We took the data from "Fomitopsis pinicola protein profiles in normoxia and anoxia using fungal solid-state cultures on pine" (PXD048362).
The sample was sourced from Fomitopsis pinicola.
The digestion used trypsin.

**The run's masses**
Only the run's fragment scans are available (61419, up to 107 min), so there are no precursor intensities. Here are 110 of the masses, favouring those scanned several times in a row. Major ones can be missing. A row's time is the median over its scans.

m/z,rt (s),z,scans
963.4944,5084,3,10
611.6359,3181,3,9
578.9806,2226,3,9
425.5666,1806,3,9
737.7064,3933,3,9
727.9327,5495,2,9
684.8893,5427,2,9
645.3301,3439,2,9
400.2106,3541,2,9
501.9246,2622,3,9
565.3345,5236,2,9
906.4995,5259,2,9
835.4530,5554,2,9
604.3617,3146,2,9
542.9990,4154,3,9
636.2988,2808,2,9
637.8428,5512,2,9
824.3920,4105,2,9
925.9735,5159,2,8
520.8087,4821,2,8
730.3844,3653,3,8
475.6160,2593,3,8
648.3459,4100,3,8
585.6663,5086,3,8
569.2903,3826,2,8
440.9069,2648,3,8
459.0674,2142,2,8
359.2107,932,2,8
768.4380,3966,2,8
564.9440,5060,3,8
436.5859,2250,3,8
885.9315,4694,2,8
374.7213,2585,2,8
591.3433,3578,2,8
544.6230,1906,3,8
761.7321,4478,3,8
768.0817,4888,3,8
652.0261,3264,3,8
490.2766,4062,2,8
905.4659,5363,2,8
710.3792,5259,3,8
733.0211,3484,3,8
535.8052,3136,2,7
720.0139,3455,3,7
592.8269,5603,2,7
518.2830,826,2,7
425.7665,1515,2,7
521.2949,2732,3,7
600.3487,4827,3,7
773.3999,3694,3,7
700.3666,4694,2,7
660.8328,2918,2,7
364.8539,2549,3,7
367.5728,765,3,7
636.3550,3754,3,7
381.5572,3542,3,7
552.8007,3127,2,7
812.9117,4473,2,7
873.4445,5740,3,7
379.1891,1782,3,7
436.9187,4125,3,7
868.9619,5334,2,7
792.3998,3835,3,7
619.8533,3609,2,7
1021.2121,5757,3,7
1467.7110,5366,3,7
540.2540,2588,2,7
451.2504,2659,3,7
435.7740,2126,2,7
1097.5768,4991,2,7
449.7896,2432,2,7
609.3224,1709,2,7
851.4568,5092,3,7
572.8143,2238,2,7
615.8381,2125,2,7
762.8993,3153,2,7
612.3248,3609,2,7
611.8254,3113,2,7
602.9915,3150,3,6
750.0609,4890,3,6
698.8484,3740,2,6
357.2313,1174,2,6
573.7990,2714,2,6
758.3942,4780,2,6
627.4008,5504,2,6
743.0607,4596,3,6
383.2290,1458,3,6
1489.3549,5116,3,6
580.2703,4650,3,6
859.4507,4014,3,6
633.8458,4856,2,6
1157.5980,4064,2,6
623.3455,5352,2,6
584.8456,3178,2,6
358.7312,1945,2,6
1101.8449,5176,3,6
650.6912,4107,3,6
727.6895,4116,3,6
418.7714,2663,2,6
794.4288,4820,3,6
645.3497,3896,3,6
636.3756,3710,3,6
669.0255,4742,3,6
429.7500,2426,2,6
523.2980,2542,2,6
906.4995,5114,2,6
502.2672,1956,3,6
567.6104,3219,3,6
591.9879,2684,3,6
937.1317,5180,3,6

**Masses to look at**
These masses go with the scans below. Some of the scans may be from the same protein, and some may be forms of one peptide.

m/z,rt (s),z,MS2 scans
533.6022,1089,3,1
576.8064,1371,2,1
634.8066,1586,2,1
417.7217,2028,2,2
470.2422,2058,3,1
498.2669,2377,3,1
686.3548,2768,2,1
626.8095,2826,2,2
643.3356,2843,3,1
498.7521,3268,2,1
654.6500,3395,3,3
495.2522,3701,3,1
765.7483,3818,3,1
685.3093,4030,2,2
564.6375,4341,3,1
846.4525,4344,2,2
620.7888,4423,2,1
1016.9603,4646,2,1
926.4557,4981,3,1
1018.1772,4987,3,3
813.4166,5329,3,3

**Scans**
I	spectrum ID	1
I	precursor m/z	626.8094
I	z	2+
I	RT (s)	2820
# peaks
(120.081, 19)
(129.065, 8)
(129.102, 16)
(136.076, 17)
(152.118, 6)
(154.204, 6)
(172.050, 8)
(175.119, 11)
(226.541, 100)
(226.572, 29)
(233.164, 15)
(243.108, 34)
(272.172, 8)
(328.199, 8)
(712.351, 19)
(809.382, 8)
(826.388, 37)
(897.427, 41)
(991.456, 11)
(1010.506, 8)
Best hit: AGNLANSMATFR - 0.99
Identified fragments: 897.427 -> y8; 826.388 -> y7; 243.108 -> b3; 712.351 -> y6; 120.081 -> imm. F; 175.119 -> y1; 1010.506 -> y9; 129.065 -> b2

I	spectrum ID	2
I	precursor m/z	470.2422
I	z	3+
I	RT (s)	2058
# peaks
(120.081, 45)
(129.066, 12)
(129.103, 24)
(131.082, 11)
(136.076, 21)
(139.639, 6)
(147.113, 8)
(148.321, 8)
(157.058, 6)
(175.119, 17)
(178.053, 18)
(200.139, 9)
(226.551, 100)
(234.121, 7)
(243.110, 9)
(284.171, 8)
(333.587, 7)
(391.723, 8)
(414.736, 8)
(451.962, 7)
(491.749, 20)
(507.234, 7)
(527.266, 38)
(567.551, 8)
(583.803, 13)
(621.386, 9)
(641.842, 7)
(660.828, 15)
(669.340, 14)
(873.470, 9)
Relative to scan 1, this peptide measures about 156.10 Da heavier. The peaks in common include that scan's b2, b3 and y1.
Best hit: AGNLANSMATFRR - 0.99
Identified fragments: 120.081 -> imm. F; 527.266 -> y9²⁺; 491.749 -> y8²⁺; 175.119 -> y1; 660.828 -> y12-NH3²⁺; 669.340 -> y12²⁺; 583.803 -> y10²⁺; 129.066 -> b2; 243.110 -> b3

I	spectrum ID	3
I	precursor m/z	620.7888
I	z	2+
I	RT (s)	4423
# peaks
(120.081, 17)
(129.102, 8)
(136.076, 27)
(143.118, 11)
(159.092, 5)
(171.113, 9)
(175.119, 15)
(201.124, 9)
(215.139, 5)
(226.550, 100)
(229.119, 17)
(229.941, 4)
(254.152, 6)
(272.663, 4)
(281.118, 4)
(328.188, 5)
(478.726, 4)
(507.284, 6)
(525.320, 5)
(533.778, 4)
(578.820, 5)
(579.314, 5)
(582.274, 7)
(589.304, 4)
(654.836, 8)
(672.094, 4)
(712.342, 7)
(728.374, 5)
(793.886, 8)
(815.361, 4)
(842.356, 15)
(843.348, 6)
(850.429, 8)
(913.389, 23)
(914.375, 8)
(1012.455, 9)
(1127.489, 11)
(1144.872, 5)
Best hit: IDVAMEMFER - 0.99
Identified fragments: 913.389 -> y7; 120.081 -> imm. F; 229.119 -> b2; 175.119 -> y1; 842.356 -> y6; 1127.489 -> y9; 201.124 -> a2; 1012.455 -> y8; 582.274 -> y4; 328.188 -> b3

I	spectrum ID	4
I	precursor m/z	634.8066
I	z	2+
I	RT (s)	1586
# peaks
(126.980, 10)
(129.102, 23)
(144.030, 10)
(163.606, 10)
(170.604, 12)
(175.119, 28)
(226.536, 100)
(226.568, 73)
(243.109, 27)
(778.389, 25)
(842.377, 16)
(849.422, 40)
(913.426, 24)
Against scan 1, this peptide measures about 15.99 Da heavier. The peaks in common include that scan's b3 and y1. Moved by the same mass: that scan's y7 to 842.377, y8 to 913.426.
Best hit: AGNLANSM[+15.9949]ATFR - 0.90
Identified fragments: 849.422 -> y8-CH4SO; 175.119 -> y1; 243.109 -> b3; 778.389 -> y7-CH4SO; 913.426 -> y8; 842.377 -> y7

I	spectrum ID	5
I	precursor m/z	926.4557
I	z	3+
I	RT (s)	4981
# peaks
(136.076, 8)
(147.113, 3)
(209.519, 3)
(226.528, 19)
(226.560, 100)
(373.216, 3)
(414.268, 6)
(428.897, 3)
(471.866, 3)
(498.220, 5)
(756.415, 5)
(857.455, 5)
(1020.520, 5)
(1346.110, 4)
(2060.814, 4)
Best hit: LPSPNAISYSTPDGLDEYTLDNPVAK - 0.60
Identified fragments: 136.076 -> imm. Y; 414.268 -> y4; 756.415 -> y7; 1020.520 -> y9; 147.113 -> y1

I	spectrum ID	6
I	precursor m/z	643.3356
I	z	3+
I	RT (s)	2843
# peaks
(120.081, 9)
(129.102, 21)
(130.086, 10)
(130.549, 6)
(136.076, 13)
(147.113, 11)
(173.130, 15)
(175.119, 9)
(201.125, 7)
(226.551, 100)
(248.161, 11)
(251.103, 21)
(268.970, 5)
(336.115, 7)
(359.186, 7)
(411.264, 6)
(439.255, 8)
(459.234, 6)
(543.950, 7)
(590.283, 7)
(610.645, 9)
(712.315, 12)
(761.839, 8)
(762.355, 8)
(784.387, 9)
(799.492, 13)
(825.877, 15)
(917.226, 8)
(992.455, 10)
Best hit: VTVHYNYDHPVLEITK - 0.90
Identified fragments: 129.102 -> y1-H2O; 173.130 -> a2; 799.492 -> y7; 136.076 -> imm. Y; 248.161 -> y2; 147.113 -> y1; 992.455 -> b8; 130.086 -> y1-NH3; 784.387 -> b13²⁺; 439.255 -> int. PVLE; 201.125 -> b2

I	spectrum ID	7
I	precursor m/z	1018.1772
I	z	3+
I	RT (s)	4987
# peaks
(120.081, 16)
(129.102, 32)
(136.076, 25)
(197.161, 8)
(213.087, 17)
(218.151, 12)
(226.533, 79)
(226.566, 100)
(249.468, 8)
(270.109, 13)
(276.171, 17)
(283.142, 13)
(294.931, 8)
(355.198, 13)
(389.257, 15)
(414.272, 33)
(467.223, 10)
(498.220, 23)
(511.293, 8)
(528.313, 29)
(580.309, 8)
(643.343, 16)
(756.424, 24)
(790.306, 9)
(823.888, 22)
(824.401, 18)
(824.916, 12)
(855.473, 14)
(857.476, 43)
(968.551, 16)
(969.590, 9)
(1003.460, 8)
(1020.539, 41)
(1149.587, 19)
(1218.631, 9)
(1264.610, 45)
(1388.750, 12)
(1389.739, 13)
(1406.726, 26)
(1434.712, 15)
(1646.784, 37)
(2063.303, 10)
Best hit: FKLPSPNAISYSTPDGLDEYTLDNPVAK - 0.99
Identified fragments: 1264.610 -> y11; 857.476 -> y8; 1020.539 -> y9; 1646.784 -> y15; 414.272 -> y4; 129.102 -> y1-H2O; 528.313 -> y5; 1406.726 -> b13; 136.076 -> imm. Y; 756.424 -> y7; 498.220 -> int. PDGLD; 823.888 -> y15²⁺; 1149.587 -> y10; 276.171 -> b2; 213.087 -> int. PD; 643.343 -> y6; 120.081 -> imm. F; 968.551 -> b9; 389.257 -> b3; 1434.712 -> y13; 855.473 -> b8; 283.142 -> int. PNA; 270.109 -> int. PDG; 218.151 -> y2; 467.223 -> int. PSPNA; 580.309 -> int. PSPNAI; 511.293 -> y5-NH3

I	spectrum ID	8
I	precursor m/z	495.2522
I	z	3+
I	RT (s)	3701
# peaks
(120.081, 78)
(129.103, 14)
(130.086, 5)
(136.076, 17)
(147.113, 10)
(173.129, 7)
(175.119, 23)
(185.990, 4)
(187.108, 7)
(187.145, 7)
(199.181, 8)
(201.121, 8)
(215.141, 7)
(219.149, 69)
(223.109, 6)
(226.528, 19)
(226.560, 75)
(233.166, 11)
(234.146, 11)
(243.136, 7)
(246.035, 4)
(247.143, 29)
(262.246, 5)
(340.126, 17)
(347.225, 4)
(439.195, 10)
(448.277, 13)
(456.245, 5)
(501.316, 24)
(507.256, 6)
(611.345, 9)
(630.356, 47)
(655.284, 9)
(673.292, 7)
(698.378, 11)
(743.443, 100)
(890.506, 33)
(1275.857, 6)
Best hit: DSHVFSLSYTLSK - 0.99
Identified fragments: 120.081 -> imm. F; 340.126 -> b3; 136.076 -> imm. Y; 129.103 -> y1-H2O; 448.277 -> y4; 698.378 -> y6; 234.146 -> y2; 147.113 -> y1; 439.195 -> b4; 611.345 -> y5; 655.284 -> b6-H2O; 673.292 -> b6; 130.086 -> y1-NH3; 347.225 -> y3

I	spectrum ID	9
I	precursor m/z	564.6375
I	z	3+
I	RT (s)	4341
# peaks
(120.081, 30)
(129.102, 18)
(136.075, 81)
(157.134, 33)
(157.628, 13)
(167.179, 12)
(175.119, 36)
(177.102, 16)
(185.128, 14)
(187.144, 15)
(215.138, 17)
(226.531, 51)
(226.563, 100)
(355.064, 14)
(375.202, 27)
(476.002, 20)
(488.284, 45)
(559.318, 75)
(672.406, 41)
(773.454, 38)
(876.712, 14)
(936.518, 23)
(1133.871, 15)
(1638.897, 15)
Best hit: ALENGATVYTLALAER - 0.99
Identified fragments: 136.075 -> imm. Y; 559.318 -> y5; 488.284 -> y4; 672.406 -> y6; 773.454 -> y7; 175.119 -> y1; 157.134 -> a2; 375.202 -> y3; 936.518 -> y8; 215.138 -> int. TL; 187.144 -> int. TL-CO; 185.128 -> b2

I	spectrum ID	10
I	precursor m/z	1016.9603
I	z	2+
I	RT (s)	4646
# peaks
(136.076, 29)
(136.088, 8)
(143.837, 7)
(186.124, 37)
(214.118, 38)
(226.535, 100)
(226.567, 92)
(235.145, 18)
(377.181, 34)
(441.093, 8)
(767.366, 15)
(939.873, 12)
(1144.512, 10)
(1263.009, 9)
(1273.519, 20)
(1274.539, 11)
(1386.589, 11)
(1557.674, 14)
Best hit: NVYVGNIEDFDTFNEEK - 0.90
Identified fragments: 214.118 -> b2; 186.124 -> a2; 377.181 -> b3; 136.076 -> imm. Y; 1273.519 -> y10; 767.366 -> y6; 1557.674 -> y13; 1386.589 -> y11

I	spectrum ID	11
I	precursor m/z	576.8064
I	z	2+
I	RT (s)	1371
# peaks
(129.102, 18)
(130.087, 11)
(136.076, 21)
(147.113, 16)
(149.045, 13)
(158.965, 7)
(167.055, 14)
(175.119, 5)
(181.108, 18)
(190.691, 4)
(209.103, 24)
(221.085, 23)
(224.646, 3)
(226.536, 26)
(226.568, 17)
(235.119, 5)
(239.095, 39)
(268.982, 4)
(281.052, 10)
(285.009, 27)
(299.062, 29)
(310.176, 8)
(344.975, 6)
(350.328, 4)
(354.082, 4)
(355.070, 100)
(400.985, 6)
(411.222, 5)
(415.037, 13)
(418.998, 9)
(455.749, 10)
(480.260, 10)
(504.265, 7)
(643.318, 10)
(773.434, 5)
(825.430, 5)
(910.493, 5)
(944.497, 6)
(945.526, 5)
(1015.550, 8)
Best hit: HAGTIYVTYK - 0.99
Identified fragments: 209.103 -> b2; 136.076 -> imm. Y; 129.102 -> y1-H2O; 181.108 -> a2; 147.113 -> y1; 130.087 -> y1-NH3; 643.318 -> b6; 480.260 -> b5; 1015.550 -> y9; 310.176 -> y2; 944.497 -> y8; 411.222 -> y3; 825.430 -> b8-H2O

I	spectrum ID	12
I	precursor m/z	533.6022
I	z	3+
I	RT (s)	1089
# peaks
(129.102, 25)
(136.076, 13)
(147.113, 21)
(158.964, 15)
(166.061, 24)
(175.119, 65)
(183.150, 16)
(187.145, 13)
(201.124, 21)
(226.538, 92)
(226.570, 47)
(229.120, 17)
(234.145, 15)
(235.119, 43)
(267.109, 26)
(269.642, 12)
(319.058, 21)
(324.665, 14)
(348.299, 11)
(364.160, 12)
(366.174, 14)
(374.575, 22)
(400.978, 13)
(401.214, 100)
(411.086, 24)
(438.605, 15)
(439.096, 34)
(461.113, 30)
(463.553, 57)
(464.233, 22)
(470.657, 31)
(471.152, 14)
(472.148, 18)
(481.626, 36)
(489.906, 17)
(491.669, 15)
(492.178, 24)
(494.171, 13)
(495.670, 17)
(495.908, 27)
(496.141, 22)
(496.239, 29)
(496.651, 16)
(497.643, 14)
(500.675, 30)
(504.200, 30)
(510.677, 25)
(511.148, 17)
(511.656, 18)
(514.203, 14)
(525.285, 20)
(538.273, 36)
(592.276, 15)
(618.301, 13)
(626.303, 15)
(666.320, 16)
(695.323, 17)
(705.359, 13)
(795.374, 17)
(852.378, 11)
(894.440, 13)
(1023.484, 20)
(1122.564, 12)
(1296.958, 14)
Best hit: IPHEVEVEQHPER - 0.99
Identified fragments: 401.214 -> y3; 175.119 -> y1; 463.553 -> y11³⁺; 538.273 -> y4; 496.239 -> y12³⁺ iso1; 495.908 -> y12³⁺; 1023.484 -> y8; 795.374 -> y6; 183.150 -> a2; 626.303 -> y10²⁺; 592.276 -> int. PHEVE; 366.174 -> int. HEV; 324.665 -> y5-H2O²⁺; 705.359 -> b6; 894.440 -> y7; 1122.564 -> y9; 269.642 -> y4²⁺; 364.160 -> int. PHE

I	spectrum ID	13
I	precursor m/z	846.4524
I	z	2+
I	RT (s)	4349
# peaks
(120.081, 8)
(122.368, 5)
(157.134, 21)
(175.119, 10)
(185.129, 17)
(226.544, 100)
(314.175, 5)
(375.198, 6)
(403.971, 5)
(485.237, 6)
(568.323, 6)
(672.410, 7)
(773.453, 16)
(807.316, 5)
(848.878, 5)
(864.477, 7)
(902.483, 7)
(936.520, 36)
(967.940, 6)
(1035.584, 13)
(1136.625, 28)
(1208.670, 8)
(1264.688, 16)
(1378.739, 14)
The same neutral mass as scan 9, at another charge and at about the same time. Recurring here: scan 9's b2, y1, y3, y6, y7 and y8.
Best hit: ALENGATVYTLALAER - 0.99
Identified fragments: 936.520 -> y8; 1136.625 -> y10; 157.134 -> a2; 185.129 -> b2; 773.453 -> y7; 1264.688 -> y12; 1378.739 -> y13; 1035.584 -> y9; 175.119 -> y1; 672.410 -> y6; 375.198 -> y3; 485.237 -> b5; 314.175 -> b3

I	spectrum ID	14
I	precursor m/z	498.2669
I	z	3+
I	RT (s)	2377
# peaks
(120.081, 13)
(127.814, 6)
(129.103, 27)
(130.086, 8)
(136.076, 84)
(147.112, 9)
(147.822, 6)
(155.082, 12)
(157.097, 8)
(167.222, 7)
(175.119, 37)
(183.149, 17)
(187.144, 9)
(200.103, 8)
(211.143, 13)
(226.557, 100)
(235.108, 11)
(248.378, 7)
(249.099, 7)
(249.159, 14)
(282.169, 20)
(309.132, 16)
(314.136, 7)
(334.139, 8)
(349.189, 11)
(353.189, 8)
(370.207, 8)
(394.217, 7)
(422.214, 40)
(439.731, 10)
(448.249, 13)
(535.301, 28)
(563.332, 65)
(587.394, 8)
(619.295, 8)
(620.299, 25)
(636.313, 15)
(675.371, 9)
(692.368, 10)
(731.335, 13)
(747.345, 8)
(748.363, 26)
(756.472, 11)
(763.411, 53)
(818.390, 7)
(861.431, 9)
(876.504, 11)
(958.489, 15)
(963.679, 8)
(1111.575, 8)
Best hit: HGNLIPLQGDVSSR - 0.99
Identified fragments: 422.214 -> b4; 175.119 -> y1; 535.301 -> b5; 748.363 -> y7; 620.299 -> y6; 309.132 -> b3; 958.489 -> y9; 448.249 -> y4; 731.335 -> y7-NH3; 349.189 -> y3; 861.431 -> y8; 394.217 -> a4

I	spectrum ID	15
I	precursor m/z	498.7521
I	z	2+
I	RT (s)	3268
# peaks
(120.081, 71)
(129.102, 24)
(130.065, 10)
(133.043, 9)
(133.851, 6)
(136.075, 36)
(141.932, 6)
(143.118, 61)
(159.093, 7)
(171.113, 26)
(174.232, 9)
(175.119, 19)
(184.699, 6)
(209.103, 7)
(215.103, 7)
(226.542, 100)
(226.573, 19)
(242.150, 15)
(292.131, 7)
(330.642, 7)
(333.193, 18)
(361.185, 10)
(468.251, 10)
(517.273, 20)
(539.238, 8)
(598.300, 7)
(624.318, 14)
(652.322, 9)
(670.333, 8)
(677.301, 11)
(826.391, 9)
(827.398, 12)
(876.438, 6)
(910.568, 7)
Best hit: GLAMYQWK - 0.60
Identified fragments: 143.118 -> a2; 136.075 -> imm. Y; 171.113 -> b2; 129.102 -> y1-H2O; 333.193 -> y2; 242.150 -> b3; 624.318 -> y4; 826.391 -> y6; 159.093 -> imm. W
Probable co-eluting peptide: AHGGFSIFC[+57.0215]GVGER (3+), giving 175.119 -> y1; 209.103 -> b2; 361.185 -> y3; 517.273 -> y5; 670.333 -> b7; 677.301 -> y6

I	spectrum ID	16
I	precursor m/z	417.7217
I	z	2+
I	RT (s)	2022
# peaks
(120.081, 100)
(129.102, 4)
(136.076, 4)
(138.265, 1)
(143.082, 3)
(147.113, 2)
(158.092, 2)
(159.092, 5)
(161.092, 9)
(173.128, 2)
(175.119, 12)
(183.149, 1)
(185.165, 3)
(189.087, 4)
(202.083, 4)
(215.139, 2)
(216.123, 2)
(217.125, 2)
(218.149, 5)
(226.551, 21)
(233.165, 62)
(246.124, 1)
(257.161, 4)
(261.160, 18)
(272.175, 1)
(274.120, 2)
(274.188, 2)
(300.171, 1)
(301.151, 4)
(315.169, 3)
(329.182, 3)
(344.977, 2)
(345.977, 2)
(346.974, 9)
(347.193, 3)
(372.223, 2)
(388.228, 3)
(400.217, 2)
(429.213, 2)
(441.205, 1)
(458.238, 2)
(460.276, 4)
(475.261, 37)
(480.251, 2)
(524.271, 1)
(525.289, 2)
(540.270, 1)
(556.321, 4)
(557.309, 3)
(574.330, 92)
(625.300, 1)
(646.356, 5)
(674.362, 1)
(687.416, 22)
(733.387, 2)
Best hit: TSWLEAK - 0.90
Identified fragments: 161.092 -> a2; 218.149 -> y2; 646.356 -> y5; 159.092 -> imm. W; 460.276 -> y4; 189.087 -> b2; 129.102 -> y1-H2O; 329.182 -> y3-H2O; 315.169 -> y5-NH3²⁺; 347.193 -> y3; 147.113 -> y1; 733.387 -> y6

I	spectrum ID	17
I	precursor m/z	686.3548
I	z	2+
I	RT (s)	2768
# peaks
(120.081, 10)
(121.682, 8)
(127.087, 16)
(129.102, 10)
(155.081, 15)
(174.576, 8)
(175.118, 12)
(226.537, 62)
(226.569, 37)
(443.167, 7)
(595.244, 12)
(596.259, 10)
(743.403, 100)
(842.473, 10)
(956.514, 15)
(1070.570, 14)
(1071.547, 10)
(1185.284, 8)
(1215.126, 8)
Best hit: GPFNNVPVTAEAR - 0.99
Identified fragments: 743.403 -> y7; 127.087 -> a2; 155.081 -> b2; 956.514 -> y9; 175.118 -> y1; 842.473 -> y8; 120.081 -> imm. F

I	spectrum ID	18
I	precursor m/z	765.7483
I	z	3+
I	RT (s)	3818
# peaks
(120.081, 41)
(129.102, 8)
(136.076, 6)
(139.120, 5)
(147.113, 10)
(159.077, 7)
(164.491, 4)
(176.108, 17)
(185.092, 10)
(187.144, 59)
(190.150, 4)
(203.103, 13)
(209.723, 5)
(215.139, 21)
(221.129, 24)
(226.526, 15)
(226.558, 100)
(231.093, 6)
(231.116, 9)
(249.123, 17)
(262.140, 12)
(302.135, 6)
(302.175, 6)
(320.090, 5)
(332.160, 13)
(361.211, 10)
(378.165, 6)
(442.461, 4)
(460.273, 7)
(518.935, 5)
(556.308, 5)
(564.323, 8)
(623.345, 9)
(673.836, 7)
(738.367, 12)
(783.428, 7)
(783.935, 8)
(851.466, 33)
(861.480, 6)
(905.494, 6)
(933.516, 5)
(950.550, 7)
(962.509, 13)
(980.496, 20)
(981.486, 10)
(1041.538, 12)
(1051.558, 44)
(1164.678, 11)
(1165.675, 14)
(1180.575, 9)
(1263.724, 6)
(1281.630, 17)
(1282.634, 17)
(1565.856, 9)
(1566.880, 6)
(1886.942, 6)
Best hit: TLSAGGSGVSSQVLTVSSIGGFRK - 0.90
Identified fragments: 187.144 -> a2; 120.081 -> imm. F; 851.466 -> y8; 215.139 -> b2; 1165.675 -> y11 iso1; 1164.678 -> y11; 147.113 -> y1; 1565.856 -> y15; 783.935 -> y15²⁺ iso1; 564.323 -> y5; 129.102 -> y1-H2O; 950.550 -> y9; 783.428 -> y15²⁺; 302.175 -> b3; 861.480 -> y17²⁺; 1263.724 -> y12; 933.516 -> y19²⁺
Probable co-eluting peptide: FTTEAEIDYVVDK (2+), giving 249.123 -> b2; 262.140 -> y2; 361.211 -> y3; 460.273 -> y4; 738.367 -> y6; 980.496 -> y8; 1180.575 -> y10

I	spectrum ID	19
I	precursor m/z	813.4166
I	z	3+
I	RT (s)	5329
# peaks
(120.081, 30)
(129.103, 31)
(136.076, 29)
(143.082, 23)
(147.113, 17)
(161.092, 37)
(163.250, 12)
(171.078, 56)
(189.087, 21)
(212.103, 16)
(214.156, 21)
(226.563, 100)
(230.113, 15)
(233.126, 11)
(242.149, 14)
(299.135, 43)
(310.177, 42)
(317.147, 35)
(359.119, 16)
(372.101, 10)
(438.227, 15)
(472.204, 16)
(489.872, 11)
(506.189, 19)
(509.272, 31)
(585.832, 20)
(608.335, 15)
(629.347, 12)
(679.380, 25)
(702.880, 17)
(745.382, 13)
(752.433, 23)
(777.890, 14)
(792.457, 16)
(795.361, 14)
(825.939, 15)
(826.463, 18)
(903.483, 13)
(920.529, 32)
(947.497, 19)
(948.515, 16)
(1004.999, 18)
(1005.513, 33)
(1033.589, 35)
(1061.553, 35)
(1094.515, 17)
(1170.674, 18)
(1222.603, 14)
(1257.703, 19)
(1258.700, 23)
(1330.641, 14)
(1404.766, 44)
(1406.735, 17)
Best hit: STQLDDQFVFSHIQLAVAQYK - 0.99
Identified fragments: 171.078 -> b2-H2O; 1404.766 -> y12; 299.135 -> b3-H2O; 310.177 -> y2; 161.092 -> a2; 1033.589 -> y9; 317.147 -> b3; 1061.553 -> y18²⁺; 920.529 -> y8; 509.272 -> y4; 129.103 -> y1-H2O; 120.081 -> imm. F; 136.076 -> imm. Y; 679.380 -> y6; 752.433 -> y13²⁺; 1258.700 -> y11 iso1; 214.156 -> int. QL-CO; 189.087 -> b2; 585.832 -> y10²⁺; 1257.703 -> y11; 947.497 -> y16²⁺; 506.189 -> int. DDQF; 1170.674 -> y10; 1004.999 -> y17²⁺; 702.880 -> y12²⁺; 147.113 -> y1; 359.119 -> int. DDQ; 472.204 -> int. QLDD; 792.457 -> y7; 212.103 -> int. TQ-H2O; 825.939 -> y14²⁺; 438.227 -> y3; 230.113 -> int. TQ; 608.335 -> y5; 242.149 -> int. QL; 903.483 -> y8-NH3; 629.347 -> y11²⁺

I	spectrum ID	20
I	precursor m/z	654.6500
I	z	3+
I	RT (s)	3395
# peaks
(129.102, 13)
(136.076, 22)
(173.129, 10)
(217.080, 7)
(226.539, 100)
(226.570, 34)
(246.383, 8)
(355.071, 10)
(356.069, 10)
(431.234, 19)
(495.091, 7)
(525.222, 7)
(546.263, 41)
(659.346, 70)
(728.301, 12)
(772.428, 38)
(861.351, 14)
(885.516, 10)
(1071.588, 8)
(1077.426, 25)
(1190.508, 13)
Best hit: SEPHNYYGELLLDQQR - 0.99
Identified fragments: 659.346 -> y5; 546.263 -> y4; 772.428 -> y6; 1077.426 -> b9; 136.076 -> imm. Y; 431.234 -> y3; 1190.508 -> b10; 728.301 -> b6; 885.516 -> y7; 1071.588 -> y9; 217.080 -> b2

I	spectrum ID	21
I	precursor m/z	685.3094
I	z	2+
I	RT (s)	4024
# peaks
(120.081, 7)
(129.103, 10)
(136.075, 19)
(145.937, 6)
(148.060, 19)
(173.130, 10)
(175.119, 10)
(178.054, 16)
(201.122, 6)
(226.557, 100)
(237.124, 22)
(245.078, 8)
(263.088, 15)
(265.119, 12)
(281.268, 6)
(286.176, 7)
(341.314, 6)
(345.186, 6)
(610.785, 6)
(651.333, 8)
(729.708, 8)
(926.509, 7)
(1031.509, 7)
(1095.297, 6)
Best hit: none found

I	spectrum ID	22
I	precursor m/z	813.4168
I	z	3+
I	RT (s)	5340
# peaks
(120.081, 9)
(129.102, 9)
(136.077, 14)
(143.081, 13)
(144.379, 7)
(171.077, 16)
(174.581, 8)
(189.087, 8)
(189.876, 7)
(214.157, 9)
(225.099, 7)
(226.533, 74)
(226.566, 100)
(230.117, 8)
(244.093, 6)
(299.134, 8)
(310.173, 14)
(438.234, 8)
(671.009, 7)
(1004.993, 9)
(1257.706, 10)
Same precursor as scan 19 and at about the same time. The peaks in common include that scan's b2, y2, y3, y11 and y17²⁺.
Best hit: STQLDDQFVFSHIQLAVAQYK - 0.90
Identified fragments: 171.077 -> b2-H2O; 310.173 -> y2; 136.077 -> imm. Y; 1257.706 -> y11; 120.081 -> imm. F; 1004.993 -> y17²⁺; 129.102 -> y1-H2O; 438.234 -> y3; 299.134 -> b3-H2O; 189.087 -> b2

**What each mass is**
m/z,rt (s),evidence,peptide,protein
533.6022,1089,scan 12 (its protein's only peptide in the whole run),IPHEVEVEQHPER,2-nitropropane dioxygenase (A0A165Q5Q9) (rests on one peptide)
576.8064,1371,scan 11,HAGTIYVTYK,Dolichyl-diphosphooligosaccharide--protein glycosyltransferase subunit 1 (S8FR41)
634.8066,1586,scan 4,AGNLANSM[+15.9949]ATFR,Uncharacterized protein (S8DPV5)
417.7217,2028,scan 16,TSWLEAK,Dolichyl-diphosphooligosaccharide--protein glycosyltransferase subunit 1 (S8FR41)
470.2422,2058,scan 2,AGNLANSMATFRR,Uncharacterized protein (S8DPV5)
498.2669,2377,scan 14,HGNLIPLQGDVSSR,NAD-binding protein (S8DS99)
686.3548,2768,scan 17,GPFNNVPVTAEAR,Dolichyl-diphosphooligosaccharide--protein glycosyltransferase subunit 1 (S8FR41)
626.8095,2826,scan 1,AGNLANSMATFR,Uncharacterized protein (S8DPV5)
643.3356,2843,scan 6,VTVHYNYDHPVLEITK,Dolichyl-diphosphooligosaccharide--protein glycosyltransferase subunit 1 (S8FR41)
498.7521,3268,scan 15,GLAMYQWK (uncertain),"Uncharacterized protein (S8DPV5), if the peptide is right"
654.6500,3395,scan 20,SEPHNYYGELLLDQQR,Uncharacterized protein (S8DPV5)
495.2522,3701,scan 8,DSHVFSLSYTLSK,NAD-binding protein (S8DS99)
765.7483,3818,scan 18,TLSAGGSGVSSQVLTVSSIGGFRK,NAD-binding protein (S8DS99)
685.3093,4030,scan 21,unassigned,-
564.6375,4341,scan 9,ALENGATVYTLALAER,Dolichyl-diphosphooligosaccharide--protein glycosyltransferase subunit 1 (S8FR41)
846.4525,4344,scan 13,ALENGATVYTLALAER,Dolichyl-diphosphooligosaccharide--protein glycosyltransferase subunit 1 (S8FR41)
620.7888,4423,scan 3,IDVAMEMFER,Uncharacterized protein (S8DPV5)
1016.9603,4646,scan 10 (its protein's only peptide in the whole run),NVYVGNIEDFDTFNEEK,RRM domain-containing protein (A0A165QLY1) (rests on one peptide)
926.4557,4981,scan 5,LPSPNAISYSTPDGLDEYTLDNPVAK (uncertain),"Dolichyl-diphosphooligosaccharide--protein glycosyltransferase subunit 1 (S8FR41), if the peptide is right"
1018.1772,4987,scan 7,FKLPSPNAISYSTPDGLDEYTLDNPVAK,Dolichyl-diphosphooligosaccharide--protein glycosyltransferase subunit 1 (S8FR41)
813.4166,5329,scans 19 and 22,STQLDDQFVFSHIQLAVAQYK,Uncharacterized protein (S8DPV5)

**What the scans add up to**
- Scans 1, 2, 3, 4, 19, 20 and 22: 5 peptides of Uncharacterized protein (FOMPIDRAFT_50029, S8DPV5, Fomitopsis schrenkii). These scans cover residues 87-120, 129-144 and 221-230 of its 936 residues. Scan 15 may belong here too.
- Scans 6, 7, 9, 11, 13, 16 and 17: 6 peptides of Dolichyl-diphosphooligosaccharide--protein glycosyltransferase subunit 1 (FOMPIDRAFT_1022267, S8FR41, Fomitopsis schrenkii). These scans cover residues 53-68, 73-79, 165-192, 200-212, 221-236 and 436-445 of its 482 residues. Scan 5 may belong here too.
- Scans 8, 14 and 18: 3 peptides of NAD-binding protein (FOMPIDRAFT_60996, S8DS99, Fomitopsis schrenkii). These scans cover residues 64-77 and 166-202 of its 297 residues.